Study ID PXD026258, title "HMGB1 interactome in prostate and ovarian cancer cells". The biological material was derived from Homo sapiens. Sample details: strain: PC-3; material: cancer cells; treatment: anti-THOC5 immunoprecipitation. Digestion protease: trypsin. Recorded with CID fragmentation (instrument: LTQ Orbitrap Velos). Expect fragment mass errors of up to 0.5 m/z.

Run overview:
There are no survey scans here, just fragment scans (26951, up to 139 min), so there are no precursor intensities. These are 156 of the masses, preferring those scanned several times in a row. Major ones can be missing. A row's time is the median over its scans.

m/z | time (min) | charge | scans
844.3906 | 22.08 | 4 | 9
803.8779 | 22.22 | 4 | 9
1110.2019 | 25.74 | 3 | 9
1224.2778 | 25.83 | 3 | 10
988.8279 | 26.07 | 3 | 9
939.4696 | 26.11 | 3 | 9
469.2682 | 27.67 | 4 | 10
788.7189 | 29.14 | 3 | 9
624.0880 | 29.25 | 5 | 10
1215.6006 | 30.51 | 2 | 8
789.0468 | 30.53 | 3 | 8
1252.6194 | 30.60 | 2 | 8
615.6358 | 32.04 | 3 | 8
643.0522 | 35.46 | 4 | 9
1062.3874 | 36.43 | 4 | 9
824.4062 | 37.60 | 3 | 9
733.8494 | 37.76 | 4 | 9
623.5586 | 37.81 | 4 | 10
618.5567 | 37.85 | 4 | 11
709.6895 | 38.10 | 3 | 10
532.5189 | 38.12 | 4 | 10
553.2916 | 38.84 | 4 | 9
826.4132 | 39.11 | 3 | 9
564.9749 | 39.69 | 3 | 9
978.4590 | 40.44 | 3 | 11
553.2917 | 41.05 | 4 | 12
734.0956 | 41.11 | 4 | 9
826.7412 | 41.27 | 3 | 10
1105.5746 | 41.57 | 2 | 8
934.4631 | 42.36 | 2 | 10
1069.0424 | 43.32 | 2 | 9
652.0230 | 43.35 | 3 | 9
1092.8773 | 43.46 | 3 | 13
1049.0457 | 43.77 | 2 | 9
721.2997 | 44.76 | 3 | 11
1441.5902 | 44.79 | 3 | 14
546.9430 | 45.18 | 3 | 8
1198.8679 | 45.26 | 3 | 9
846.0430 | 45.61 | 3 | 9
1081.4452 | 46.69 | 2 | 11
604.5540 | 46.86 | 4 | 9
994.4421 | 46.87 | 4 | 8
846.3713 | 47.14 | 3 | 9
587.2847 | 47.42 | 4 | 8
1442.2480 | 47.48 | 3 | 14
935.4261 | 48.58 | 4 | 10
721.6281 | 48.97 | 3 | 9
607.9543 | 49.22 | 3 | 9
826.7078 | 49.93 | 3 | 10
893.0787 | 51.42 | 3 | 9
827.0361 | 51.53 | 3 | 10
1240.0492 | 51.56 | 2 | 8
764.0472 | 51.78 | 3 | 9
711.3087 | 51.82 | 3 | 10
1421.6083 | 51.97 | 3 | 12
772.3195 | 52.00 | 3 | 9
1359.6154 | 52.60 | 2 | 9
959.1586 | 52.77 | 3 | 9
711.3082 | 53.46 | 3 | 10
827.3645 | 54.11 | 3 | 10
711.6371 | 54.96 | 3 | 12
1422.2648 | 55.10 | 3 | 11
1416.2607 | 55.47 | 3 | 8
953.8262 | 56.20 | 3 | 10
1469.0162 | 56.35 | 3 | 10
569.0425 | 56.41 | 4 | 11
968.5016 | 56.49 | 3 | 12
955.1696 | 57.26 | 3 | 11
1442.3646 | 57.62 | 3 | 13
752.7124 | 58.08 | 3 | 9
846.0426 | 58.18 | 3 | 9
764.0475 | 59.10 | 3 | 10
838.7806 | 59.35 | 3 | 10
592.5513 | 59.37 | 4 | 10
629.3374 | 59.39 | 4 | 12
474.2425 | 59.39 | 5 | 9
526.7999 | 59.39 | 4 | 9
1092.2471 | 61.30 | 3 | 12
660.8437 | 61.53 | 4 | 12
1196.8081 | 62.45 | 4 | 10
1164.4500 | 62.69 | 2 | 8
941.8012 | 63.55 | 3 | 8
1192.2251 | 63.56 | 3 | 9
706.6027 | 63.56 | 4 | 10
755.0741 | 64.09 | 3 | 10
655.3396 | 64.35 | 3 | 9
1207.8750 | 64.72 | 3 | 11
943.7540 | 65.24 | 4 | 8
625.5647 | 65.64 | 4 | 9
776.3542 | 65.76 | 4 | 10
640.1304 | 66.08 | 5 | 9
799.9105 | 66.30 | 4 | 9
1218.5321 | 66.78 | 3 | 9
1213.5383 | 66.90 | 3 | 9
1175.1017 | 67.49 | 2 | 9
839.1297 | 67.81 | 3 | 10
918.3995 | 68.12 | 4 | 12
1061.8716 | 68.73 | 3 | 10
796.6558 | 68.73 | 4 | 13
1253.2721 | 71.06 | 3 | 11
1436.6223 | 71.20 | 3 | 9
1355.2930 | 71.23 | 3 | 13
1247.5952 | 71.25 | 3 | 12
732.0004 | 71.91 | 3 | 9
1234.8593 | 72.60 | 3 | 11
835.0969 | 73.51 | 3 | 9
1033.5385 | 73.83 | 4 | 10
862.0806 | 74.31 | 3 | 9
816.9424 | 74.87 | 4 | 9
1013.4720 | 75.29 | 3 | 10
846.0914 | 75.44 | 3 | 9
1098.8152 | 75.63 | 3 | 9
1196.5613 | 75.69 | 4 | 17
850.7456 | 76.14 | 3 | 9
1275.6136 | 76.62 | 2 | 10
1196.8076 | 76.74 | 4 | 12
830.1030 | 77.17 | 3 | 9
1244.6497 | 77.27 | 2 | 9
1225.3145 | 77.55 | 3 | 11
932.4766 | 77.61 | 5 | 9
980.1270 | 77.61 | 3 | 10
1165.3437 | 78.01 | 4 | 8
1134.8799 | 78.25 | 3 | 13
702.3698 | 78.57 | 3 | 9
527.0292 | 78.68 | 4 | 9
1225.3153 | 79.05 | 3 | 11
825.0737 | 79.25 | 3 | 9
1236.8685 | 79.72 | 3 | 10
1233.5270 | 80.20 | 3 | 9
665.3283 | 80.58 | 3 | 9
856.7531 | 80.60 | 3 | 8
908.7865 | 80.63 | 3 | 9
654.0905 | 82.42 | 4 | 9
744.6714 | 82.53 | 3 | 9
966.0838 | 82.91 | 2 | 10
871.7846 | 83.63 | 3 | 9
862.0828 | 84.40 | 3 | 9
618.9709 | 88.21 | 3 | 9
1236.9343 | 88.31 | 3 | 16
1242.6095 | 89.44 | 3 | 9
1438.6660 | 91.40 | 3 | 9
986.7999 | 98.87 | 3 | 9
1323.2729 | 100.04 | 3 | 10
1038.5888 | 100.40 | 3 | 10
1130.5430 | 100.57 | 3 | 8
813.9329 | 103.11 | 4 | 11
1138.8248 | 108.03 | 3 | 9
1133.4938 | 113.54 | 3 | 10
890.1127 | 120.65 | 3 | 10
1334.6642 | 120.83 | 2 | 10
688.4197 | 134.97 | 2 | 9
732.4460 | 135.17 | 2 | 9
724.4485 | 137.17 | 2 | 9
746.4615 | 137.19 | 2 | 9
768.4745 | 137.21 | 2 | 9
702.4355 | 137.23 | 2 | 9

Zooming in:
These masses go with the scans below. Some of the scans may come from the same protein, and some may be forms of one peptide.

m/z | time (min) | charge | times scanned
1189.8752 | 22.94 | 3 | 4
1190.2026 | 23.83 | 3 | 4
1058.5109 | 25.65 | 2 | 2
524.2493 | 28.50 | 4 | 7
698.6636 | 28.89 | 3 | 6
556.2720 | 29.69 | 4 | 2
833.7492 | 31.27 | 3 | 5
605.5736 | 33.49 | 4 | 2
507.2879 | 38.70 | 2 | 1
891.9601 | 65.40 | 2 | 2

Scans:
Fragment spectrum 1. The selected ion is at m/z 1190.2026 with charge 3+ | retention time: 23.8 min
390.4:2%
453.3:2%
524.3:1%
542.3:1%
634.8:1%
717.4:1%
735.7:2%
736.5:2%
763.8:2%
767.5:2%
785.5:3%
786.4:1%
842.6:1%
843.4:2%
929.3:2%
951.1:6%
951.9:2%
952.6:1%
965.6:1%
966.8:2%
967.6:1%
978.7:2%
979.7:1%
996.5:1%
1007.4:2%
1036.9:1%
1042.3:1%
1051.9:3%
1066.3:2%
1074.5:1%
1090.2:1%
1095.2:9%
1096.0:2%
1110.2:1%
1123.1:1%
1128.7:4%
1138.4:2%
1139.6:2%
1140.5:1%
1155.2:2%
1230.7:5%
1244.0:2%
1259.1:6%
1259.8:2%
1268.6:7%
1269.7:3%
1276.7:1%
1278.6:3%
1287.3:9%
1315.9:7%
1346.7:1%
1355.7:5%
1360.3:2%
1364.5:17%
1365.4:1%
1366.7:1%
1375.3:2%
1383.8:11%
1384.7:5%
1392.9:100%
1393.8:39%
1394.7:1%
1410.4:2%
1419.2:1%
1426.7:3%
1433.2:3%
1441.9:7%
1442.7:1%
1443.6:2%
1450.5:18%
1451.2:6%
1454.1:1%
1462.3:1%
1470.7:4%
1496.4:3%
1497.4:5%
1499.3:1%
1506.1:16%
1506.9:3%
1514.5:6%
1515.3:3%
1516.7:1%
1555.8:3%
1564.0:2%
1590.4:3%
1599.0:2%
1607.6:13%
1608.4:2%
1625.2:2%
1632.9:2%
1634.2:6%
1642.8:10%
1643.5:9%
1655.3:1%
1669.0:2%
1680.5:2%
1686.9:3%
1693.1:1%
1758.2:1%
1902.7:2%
Fragment matches:
y10	1139.6
y11 +E	1268.6
y13 +SD	1470.7
y18++	951.1
y19++ +I	1007.4
y22++ +SSS	1138.4
y26++	1287.3
y27++ +G	1315.9
y28++ +P	1364.5
y29++ +G	1392.9
y30++ +N[Deamidated]	1450.5
y31++ +Q	1514.5
y33++ +SV	1607.6
y34++ +A	1642.8
b8	785.5
b18	1555.8
b34++	1590.4
y31-NH3++	1506.1
y12 or y29-H2O++	1383.8
b8 M+1	786.4
y10 M+1	1140.5
y11 M+1	1269.7
Candidates, best first:
- NAVASVQN[Deamidated]GPGGGPSSSSIGSASKSDESSTEETDKSR, unlikely, 35%
- other, likely, 65%

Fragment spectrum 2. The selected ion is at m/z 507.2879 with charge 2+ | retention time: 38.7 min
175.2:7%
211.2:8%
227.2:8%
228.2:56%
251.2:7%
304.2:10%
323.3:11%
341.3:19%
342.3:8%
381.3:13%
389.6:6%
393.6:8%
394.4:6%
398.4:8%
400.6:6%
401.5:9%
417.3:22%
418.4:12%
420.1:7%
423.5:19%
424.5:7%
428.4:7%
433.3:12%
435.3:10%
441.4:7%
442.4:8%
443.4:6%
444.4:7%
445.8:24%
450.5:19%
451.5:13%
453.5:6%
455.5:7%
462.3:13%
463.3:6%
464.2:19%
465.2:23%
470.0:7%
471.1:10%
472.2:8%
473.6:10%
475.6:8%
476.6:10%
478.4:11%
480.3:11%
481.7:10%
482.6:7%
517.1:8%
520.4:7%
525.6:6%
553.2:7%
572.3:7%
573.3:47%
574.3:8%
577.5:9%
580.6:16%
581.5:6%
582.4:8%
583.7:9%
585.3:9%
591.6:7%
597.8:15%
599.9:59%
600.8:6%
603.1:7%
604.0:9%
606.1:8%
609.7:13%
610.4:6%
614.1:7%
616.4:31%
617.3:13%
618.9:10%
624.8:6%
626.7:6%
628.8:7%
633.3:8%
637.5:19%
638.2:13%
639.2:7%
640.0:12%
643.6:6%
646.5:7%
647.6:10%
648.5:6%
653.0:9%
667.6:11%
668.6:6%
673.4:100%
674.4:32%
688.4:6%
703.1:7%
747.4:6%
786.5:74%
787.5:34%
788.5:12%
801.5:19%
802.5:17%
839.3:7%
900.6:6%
Fragment matches:
y1 +R	175.2
y2 +E	304.2
y3 +L	417.3
y5 +QA	616.4
y6 +G	673.4
y7 +L	786.5
y8 +N	900.6
b2 +LN	228.2
b3 +L	341.3
b4 +G	398.4
b2-NH3	211.2
b3-H2O	323.3
b4-NH3	381.3
y5 M+1	617.3
y6 M+1	674.4
y7 M+1	787.5
Candidates, best first:
- LNLGQALER, confident, 99%

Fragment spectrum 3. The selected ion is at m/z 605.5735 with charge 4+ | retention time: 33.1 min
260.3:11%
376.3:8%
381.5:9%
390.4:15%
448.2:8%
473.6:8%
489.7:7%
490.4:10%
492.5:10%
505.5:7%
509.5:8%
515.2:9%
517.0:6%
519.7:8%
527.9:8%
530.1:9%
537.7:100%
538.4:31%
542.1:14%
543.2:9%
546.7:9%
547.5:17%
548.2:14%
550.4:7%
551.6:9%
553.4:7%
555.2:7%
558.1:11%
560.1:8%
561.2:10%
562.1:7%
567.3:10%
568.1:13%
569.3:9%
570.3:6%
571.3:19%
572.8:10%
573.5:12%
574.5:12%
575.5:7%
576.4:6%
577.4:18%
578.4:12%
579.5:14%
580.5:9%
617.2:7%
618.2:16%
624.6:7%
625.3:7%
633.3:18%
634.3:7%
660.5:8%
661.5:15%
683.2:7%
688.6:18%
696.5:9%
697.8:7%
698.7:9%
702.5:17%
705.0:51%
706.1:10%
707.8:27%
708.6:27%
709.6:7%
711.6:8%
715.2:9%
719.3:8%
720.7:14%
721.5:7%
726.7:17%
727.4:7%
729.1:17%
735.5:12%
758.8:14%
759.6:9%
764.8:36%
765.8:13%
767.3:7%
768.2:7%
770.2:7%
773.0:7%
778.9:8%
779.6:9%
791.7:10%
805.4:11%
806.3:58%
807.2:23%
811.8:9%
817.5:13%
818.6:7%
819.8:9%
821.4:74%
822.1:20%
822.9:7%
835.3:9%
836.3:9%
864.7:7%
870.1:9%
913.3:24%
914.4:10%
Fragment matches:
y2 +LK	260.3
y6	702.5
y7 +D	817.5
y12++	660.5
y15++ +PSH	821.4
y16++ +S	864.7
y17++ +P	913.3
y21+++	764.8
b7++	390.4
y10++ or b16+++	573.5
b13++ or y19+++	688.6
y13++ or b14-H2O++	729.1
y7 M+1	818.6
Candidates, best first:
- KIDTHPSPSHSSTVKDSLIELK, confident, 99%

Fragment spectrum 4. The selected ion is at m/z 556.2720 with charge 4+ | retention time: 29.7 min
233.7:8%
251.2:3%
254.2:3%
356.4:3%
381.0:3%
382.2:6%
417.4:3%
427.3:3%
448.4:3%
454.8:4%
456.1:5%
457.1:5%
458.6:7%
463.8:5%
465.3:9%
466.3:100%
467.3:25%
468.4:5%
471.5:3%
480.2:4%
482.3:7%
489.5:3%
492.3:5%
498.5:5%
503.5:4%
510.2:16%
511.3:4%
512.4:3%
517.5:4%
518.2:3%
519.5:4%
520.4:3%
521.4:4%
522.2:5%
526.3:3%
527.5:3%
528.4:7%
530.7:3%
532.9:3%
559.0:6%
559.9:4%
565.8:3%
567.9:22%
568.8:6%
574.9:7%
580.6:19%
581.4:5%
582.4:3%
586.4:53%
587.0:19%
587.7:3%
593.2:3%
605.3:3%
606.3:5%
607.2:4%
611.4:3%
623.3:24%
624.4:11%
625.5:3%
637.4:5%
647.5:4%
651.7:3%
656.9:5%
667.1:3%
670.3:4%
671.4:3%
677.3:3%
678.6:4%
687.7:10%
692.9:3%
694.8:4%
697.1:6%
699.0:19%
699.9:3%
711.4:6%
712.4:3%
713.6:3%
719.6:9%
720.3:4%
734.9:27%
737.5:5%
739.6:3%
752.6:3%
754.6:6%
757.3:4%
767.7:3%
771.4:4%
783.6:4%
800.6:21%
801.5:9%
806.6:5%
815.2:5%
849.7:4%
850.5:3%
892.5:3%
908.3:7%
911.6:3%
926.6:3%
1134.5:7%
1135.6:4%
Fragment matches:
y4	466.3
y4++	233.7
y5 +D	581.4
y11++	687.7
y13++ +PE	800.6
y17+++	699.0
b4	510.2
b5 +I	623.3
b6 +P	720.3
b14+++	586.4
y4 M+1	467.3
b4 M+1	511.3
b5 M+1	624.4
Candidates, best first:
- KSYMIPENEFHHKDPPPR, confident, 99%

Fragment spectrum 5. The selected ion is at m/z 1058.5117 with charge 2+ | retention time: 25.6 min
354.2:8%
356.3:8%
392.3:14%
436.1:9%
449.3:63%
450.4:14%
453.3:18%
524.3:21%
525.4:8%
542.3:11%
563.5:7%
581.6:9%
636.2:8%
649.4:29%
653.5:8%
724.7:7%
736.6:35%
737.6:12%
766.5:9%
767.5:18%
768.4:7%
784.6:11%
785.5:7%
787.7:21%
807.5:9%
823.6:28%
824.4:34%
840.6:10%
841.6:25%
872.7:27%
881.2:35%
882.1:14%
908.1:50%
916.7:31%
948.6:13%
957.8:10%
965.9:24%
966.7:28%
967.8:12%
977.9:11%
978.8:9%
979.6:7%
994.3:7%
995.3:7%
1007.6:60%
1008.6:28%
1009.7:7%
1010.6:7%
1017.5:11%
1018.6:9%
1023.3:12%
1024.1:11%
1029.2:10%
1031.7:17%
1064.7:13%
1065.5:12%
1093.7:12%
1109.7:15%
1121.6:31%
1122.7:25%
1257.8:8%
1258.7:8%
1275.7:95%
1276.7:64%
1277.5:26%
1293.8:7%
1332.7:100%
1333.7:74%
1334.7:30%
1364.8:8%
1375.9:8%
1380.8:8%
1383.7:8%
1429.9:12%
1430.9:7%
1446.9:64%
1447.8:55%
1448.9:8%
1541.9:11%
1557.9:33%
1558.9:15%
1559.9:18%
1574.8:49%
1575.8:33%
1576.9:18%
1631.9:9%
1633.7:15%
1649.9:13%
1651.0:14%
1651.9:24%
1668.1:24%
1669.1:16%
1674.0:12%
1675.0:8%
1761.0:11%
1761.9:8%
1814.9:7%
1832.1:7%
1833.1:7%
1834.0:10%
Fragment matches:
y4	392.3
y5 +G	449.3
y7 +SI	649.4
y8 +S	736.6
y11 +PSS	1007.6
y12 +G	1064.7
y13 +G	1121.6
y15 +PG	1275.7
y16 +G	1332.7
y17 +N	1446.9
y18 +Q	1574.8
y19 +V	1674.0
y20 +S	1761.0
y20++	881.2
y21 +A	1832.1
y21++	916.7
b4	356.3
b6 +SV	542.3
b8 +QN	784.6
b9 +G	841.6
b13	1109.7
b15 +PS	1293.8
b16 +S	1380.8
y21-NH3	1814.9
b7-NH3	653.5
b8-H2O	766.5
b8-NH3	767.5
b9-NH3	824.4
b19-H2O	1649.9
y9 or b9-H2O	823.6
y5 M+1	450.4
y8 M+1	737.6
b8-NH3 M+1	768.4
b8 M+1	785.5
y11 M+1	1008.6
y13 M+1	1122.7
y15 M+1	1276.7
y16 M+1	1333.7
y17 M+1	1447.8
y18 M+1	1575.8
b19-H2O M+1	1651.0
y19 M+1	1675.0
y20 M+1	1761.9
y21 M+1	1833.1
Candidates, best first:
- NAVASVQNGPGGGPSSSSIGSASK, confident, 99%

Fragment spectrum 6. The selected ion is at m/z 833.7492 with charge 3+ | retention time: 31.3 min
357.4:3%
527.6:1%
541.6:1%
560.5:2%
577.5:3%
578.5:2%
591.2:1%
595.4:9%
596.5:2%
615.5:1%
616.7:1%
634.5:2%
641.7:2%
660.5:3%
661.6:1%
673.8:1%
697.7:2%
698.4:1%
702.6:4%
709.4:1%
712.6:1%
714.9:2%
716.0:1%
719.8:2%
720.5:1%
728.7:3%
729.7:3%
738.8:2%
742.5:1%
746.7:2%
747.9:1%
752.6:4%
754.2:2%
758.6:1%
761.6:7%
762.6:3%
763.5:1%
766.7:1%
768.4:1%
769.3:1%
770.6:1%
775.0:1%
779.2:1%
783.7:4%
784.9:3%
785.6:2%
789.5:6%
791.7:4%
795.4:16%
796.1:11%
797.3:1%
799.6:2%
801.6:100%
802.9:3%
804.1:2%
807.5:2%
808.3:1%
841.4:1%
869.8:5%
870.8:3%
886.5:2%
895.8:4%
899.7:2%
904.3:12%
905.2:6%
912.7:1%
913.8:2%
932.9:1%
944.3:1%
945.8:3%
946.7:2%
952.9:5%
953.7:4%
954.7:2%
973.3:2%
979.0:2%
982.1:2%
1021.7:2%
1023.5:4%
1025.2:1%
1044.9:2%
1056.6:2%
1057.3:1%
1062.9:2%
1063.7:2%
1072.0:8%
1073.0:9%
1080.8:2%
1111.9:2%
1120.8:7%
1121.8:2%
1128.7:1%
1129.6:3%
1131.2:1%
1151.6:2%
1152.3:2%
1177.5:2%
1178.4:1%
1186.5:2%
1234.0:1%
Compared with scan 3, the neutral mass is about 79.96 Da heavier. The peaks in common include that scan's y6 and y12++. Shifted by that mass, divided by the ion's charge: scan 3's y17++ to 952.9.
Fragment matches:
y6	702.6
y12++	660.5
y17++	952.9
y20++ +DTH	1129.6
b3 +KID	357.4
b5 +TH	595.4
y16++ or y17-H3PO4++	904.3
b5 M+1	596.5
Candidates, best first:
- KIDTHPS[Phospho]PSHSSTVKDSLIELK, possible, 50%
- KIDTHPSPS[Phospho]HSSTVKDSLIELK, unlikely, 30%
- KIDTHPSPSHS[Phospho]STVKDSLIELK, unlikely, 10%

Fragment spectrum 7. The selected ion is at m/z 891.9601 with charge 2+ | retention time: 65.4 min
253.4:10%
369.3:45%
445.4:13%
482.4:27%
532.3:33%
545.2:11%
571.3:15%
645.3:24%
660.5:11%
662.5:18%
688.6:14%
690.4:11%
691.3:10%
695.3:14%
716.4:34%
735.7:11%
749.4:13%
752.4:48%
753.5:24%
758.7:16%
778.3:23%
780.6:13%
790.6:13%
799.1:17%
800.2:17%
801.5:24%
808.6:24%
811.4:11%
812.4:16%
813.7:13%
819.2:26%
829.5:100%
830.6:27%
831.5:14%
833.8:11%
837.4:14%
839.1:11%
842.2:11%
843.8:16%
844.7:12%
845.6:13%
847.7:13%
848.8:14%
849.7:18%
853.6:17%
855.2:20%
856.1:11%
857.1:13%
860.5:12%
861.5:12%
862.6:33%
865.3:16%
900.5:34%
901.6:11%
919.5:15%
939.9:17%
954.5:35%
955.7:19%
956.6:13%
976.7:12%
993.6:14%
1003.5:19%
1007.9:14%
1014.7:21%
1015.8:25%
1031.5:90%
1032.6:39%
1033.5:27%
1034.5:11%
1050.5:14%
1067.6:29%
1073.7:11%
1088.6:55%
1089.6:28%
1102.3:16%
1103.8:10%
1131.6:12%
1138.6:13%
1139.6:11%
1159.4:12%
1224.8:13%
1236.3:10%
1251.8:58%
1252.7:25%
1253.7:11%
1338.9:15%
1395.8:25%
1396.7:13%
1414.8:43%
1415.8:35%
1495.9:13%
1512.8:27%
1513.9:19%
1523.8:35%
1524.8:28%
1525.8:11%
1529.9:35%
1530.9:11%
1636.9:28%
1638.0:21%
Fragment matches:
y4	445.4
y5 +S	532.3
y6 +Y	695.3
y7 +G	752.4
y9 +AM	954.5
y10 +L	1067.6
y11 +A	1138.6
y13 +LY	1414.8
y14 +D	1529.9
b3 +RPD	369.3
b4 +L	482.4
b5 +Y	645.3
b6 +A	716.4
b7 +L	829.5
b8 +A	900.5
b9 +M	1031.5
b10 +G	1088.6
b11 +Y	1251.8
b13 +SG	1395.8
b14 +Q	1523.8
b15 +L	1636.9
b7-NH3	812.4
a7	801.5
y7 M+1	753.5
b7 M+1	830.6
b8 M+1	901.6
y9 M+1	955.7
b9 M+1	1032.6
b10 M+1	1089.6
y11 M+1	1139.6
b11 M+1	1252.7
y13 M+1	1415.8
b14 M+1	1524.8
y14 M+1	1530.9
b15 M+1	1638.0
Candidates, best first:
- RPDLYALAMGYSGQLK, confident, 99%

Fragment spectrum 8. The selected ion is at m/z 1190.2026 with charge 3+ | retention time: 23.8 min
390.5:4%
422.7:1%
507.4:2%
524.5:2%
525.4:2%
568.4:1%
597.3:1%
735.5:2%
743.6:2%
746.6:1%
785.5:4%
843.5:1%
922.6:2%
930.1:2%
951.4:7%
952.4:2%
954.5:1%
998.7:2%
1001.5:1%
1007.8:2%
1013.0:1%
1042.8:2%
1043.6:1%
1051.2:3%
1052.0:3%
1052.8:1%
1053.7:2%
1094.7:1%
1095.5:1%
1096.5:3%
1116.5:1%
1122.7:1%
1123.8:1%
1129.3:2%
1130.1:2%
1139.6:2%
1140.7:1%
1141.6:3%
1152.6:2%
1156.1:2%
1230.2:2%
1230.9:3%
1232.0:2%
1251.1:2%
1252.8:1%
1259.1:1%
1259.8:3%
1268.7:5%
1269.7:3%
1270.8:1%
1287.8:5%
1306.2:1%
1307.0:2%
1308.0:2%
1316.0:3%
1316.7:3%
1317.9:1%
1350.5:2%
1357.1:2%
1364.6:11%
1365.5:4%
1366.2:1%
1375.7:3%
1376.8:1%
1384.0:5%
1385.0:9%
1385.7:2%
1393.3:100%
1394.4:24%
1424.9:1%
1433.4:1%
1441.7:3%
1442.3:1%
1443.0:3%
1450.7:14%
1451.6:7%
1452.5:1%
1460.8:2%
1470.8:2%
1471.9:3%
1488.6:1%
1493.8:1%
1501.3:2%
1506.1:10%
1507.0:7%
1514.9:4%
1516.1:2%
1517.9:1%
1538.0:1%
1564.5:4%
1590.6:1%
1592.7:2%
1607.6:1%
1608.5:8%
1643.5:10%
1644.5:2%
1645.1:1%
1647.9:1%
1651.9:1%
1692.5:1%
Fragment matches:
y3 +KSR	390.5
y6 +ETD	735.5
y11	1268.7
y13 +SD	1470.8
y18++	951.4
y19++ +I	1007.8
y20++ +S	1051.2
y27++	1316.0
b8	785.5
b12	1053.7
y31-NH3++	1506.1
b6-H2O	524.5
b6-NH3	525.4
y11 M+1	1269.7
Candidates, best first:
- NAVASVQN[Deamidated]GPGGGPSSSSIGSASKSDESSTEETDKSR, possible, 40%
- other, possible, 60%

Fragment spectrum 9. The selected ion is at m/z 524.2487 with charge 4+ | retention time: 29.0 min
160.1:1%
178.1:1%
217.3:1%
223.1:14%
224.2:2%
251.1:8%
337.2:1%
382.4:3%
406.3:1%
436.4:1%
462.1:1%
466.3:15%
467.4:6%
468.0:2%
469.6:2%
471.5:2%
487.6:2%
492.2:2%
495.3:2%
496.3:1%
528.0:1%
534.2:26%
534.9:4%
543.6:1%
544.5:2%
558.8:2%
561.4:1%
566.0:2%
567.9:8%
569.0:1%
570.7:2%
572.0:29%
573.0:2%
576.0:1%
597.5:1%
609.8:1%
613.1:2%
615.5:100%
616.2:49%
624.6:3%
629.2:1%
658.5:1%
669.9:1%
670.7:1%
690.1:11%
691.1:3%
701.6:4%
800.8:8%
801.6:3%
Against scan 4, this peptide measures about 128.09 Da lighter. Recurring here: that scan's y4 and y13++. Moved by the same mass: scan 4's b4 to 382.4 (b3 here), b5 to 495.3 (b4 here).
Fragment matches:
y4	466.3
y13++	800.8
y13+++	534.2
y14+++ +I	572.0
y15+++ +M	615.5
b2 +SY	251.1
b3 +M	382.4
b4 +I	495.3
a2	223.1
b10-H2O++ or b10-NH3++	616.2
y4 M+1	467.4
Candidates, best first:
- SYMIPENEFHHKDPPPR, confident, 98%

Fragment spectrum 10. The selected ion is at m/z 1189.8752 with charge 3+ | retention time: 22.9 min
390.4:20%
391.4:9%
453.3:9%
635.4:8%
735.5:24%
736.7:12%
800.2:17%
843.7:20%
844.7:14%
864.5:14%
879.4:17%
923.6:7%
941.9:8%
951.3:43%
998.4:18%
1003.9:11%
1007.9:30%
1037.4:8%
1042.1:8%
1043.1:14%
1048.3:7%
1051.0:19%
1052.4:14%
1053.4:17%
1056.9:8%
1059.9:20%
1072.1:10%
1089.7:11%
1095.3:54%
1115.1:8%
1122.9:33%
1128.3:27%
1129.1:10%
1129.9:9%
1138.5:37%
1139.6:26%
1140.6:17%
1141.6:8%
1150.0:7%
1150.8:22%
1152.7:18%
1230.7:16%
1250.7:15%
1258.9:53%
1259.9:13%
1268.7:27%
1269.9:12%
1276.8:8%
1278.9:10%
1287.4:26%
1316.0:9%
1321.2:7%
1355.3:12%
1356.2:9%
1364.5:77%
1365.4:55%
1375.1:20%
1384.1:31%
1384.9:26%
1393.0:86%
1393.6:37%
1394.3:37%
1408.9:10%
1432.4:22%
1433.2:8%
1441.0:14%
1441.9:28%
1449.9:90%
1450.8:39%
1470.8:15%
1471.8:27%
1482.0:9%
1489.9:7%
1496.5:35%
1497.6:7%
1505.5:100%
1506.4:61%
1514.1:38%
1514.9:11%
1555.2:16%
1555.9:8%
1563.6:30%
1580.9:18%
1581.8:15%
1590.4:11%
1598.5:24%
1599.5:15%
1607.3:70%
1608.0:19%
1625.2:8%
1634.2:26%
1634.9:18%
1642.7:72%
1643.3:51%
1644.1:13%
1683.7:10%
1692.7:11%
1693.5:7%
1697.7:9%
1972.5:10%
Fragment matches:
y3 +KSR	390.4
y6 +ETD	735.5
y7 +E	864.5
y11	1268.7
y13 +SD	1470.8
y14 +K	1598.5
y18++	951.3
y19++ +I	1007.9
y20++ +S	1051.0
y22++ +SS	1138.5
y26++	1287.4
y27++ +G	1316.0
y28++ +P	1364.5
y29++ +G	1393.0
y30++ +N	1449.9
y31++ +Q	1514.1
y32++ +V	1563.6
y34++ +AS	1642.7
y34+++	1095.3
y35+++ +V	1128.3
b26++	1150.8
b32++	1482.0
b36++	1697.7
y28-H2O++	1355.3
y9 or b12	1052.4
y25++ or b28++	1258.9
y6 M+1	736.7
y14 M+1	1599.5
Candidates, best first:
- NAVASVQNGPGGGPSSSSIGSASKSDESSTEETDKSR, confident, 99%

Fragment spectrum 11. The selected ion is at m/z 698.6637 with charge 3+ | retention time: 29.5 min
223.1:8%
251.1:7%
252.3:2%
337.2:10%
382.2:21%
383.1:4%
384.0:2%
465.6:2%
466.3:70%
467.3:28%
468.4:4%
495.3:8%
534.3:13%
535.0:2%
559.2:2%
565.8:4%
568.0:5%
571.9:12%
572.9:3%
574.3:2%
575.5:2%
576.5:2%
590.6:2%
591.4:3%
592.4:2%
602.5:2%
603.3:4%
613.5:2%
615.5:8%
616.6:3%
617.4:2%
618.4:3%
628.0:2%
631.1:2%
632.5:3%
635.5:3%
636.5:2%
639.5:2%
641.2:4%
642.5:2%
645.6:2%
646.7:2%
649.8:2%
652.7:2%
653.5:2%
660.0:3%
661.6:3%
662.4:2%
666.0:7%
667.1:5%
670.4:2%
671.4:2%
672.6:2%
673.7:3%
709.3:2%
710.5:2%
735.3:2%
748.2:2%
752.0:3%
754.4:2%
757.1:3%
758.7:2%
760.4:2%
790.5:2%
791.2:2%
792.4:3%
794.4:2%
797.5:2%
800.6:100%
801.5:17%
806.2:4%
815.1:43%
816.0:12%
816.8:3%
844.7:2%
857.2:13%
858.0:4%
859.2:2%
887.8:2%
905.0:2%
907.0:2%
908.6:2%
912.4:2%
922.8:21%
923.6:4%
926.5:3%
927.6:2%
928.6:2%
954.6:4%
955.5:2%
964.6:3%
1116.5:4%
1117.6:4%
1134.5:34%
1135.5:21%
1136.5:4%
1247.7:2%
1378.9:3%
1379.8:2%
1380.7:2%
Same neutral mass as scan 9, in a different charge state. Shared peaks include scan 9's b2, b3, b4, y4, y13++, y13+++, y14+++ and y15+++.
Fragment matches:
y4	466.3
y6 +KD	709.3
y12++	752.0
y13++ +P	800.6
y13+++	534.3
y14++ +I	857.2
y14+++	571.9
y15++ +M	922.8
y15+++	615.5
b2 +SY	251.1
b3 +M	382.2
b4 +I	495.3
b8	964.6
b13++	815.1
a2	223.1
b3 M+1	383.1
y4 M+1	467.3
Candidates, best first:
- SYMIPENEFHHKDPPPR, confident, 99%

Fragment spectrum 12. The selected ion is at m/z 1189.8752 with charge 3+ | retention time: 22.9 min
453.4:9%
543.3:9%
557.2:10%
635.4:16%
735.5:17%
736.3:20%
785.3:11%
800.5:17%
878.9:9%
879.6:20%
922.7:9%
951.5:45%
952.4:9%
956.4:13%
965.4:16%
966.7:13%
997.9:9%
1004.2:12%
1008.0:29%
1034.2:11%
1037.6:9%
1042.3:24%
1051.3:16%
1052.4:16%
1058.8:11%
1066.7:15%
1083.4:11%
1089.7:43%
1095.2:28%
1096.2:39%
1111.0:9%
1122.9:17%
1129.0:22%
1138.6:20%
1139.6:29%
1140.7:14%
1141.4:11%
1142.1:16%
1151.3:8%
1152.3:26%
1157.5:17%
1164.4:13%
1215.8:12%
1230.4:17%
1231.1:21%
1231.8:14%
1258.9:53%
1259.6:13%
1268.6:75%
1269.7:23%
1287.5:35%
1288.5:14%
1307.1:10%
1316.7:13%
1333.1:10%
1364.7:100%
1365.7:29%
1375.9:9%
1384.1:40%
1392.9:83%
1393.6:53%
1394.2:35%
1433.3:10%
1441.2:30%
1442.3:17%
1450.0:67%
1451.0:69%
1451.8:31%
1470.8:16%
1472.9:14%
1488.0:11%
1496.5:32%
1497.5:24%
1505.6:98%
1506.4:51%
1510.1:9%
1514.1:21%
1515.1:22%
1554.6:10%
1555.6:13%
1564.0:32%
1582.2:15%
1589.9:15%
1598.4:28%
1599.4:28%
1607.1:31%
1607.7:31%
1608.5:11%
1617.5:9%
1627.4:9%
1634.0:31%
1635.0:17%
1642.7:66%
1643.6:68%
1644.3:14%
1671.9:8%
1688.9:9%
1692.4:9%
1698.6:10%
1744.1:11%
The same precursor as scan 10 and at about the same time. Shared peaks include scan 10's y6, y11, y20++, y26++, y29++, y30++ and y34++.
Fragment matches:
y6	735.5
y8 +TE	965.4
y10 +SS	1139.6
y11 +E	1268.6
y16++	878.9
y20++	1051.3
y24++	1230.4
y26++ +GG	1287.5
y29++ +GPG	1392.9
y30++ +N	1450.0
y33++ +SVQ	1607.1
y34++ +A	1642.7
b18	1554.6
b34++	1589.9
b28++ or y25++	1258.9
y10 M+1	1140.7
y11 M+1	1269.7
Candidates, best first:
- NAVASVQNGPGGGPSSSSIGSASKSDESSTEETDKSR, confident, 99%

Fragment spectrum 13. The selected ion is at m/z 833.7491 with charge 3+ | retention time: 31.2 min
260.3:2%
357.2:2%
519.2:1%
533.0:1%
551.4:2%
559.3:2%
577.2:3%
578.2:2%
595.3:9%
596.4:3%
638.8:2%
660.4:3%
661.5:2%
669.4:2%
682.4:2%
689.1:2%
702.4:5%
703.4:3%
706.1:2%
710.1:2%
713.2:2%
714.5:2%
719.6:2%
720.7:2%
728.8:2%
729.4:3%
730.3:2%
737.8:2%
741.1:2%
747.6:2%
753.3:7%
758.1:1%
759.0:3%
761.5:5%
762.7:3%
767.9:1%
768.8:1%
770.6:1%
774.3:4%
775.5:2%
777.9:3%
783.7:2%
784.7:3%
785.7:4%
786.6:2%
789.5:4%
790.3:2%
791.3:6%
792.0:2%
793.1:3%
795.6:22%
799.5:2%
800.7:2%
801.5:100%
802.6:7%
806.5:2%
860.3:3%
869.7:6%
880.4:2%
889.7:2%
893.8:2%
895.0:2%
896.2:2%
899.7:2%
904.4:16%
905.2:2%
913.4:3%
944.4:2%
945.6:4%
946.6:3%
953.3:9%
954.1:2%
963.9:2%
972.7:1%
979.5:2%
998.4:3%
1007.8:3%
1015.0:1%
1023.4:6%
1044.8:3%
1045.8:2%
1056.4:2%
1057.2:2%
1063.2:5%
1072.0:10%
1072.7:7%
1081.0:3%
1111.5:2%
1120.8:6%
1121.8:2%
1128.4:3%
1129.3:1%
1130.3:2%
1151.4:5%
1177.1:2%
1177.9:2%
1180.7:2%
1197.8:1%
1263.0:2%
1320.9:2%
Against scan 3, this peptide measures about 79.96 Da heavier. Recurring here: scan 3's y2, y6 and y12++. Shifted by that mass, divided by the ion's charge: that scan's y17++ to 953.3.
Fragment matches:
y2 +LK	260.3
y6	702.4
y9 +VKD	1044.8
y12++ +SST	660.4
y17++	953.3
b3 +KID	357.2
b5 +TH	595.3
b14++	777.9
b5-H2O	577.2
b7-H3PO4	761.5
b15-H3PO4++	793.1
b21-H3PO4++	1128.4
y16++ or y17-H3PO4++	904.4
y19++ or b20-H3PO4++	1072.0
precursor-H3PO4+++	801.5
b5-H2O M+1	578.2
b5 M+1	596.4
y9 M+1	1045.8
Candidates, best first:
- KIDTHPS[Phospho]PSHSSTVKDSLIELK, likely, 75%
- KIDTHPSPS[Phospho]HSSTVKDSLIELK, unlikely, 10%
- KIDTHPSPSHS[Phospho]STVKDSLIELK, unlikely, 5%

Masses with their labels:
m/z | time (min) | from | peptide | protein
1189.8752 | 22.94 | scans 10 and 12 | NAVASVQNGPGGGPSSSSIGSASKSDESSTEETDKSR | THOC2
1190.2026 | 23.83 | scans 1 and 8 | NAVASVQN[Deamidated]GPGGGPSSSSIGSASKSDESSTEETDKSR (only a guess) | THOC2, if the peptide is right
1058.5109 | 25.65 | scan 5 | NAVASVQNGPGGGPSSSSIGSASK | THOC2
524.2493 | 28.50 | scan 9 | SYMIPENEFHHKDPPPR | THOC2
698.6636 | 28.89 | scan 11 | SYMIPENEFHHKDPPPR | THOC2
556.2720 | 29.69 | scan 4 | KSYMIPENEFHHKDPPPR | THOC2
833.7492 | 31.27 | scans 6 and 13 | KIDTHPS[Phospho]PSHSSTVKDSLIELK (site uncertain) | THOC2
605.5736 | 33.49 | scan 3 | KIDTHPSPSHSSTVKDSLIELK | THOC2
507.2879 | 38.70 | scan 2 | LNLGQALER | THOC2
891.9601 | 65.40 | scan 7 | RPDLYALAMGYSGQLK | THOC2

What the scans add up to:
- Scans 2, 3, 4, 5, 6, 7, 9, 10, 11, 12 and 13: 7 peptides of THO complex subunit 2 (THOC2, Q8NI27). These scans cover residues 1138-1146, 1159-1174, 1177-1231 and 1411-1432 of its 1593 residues. Scans 1 and 8 may belong here too.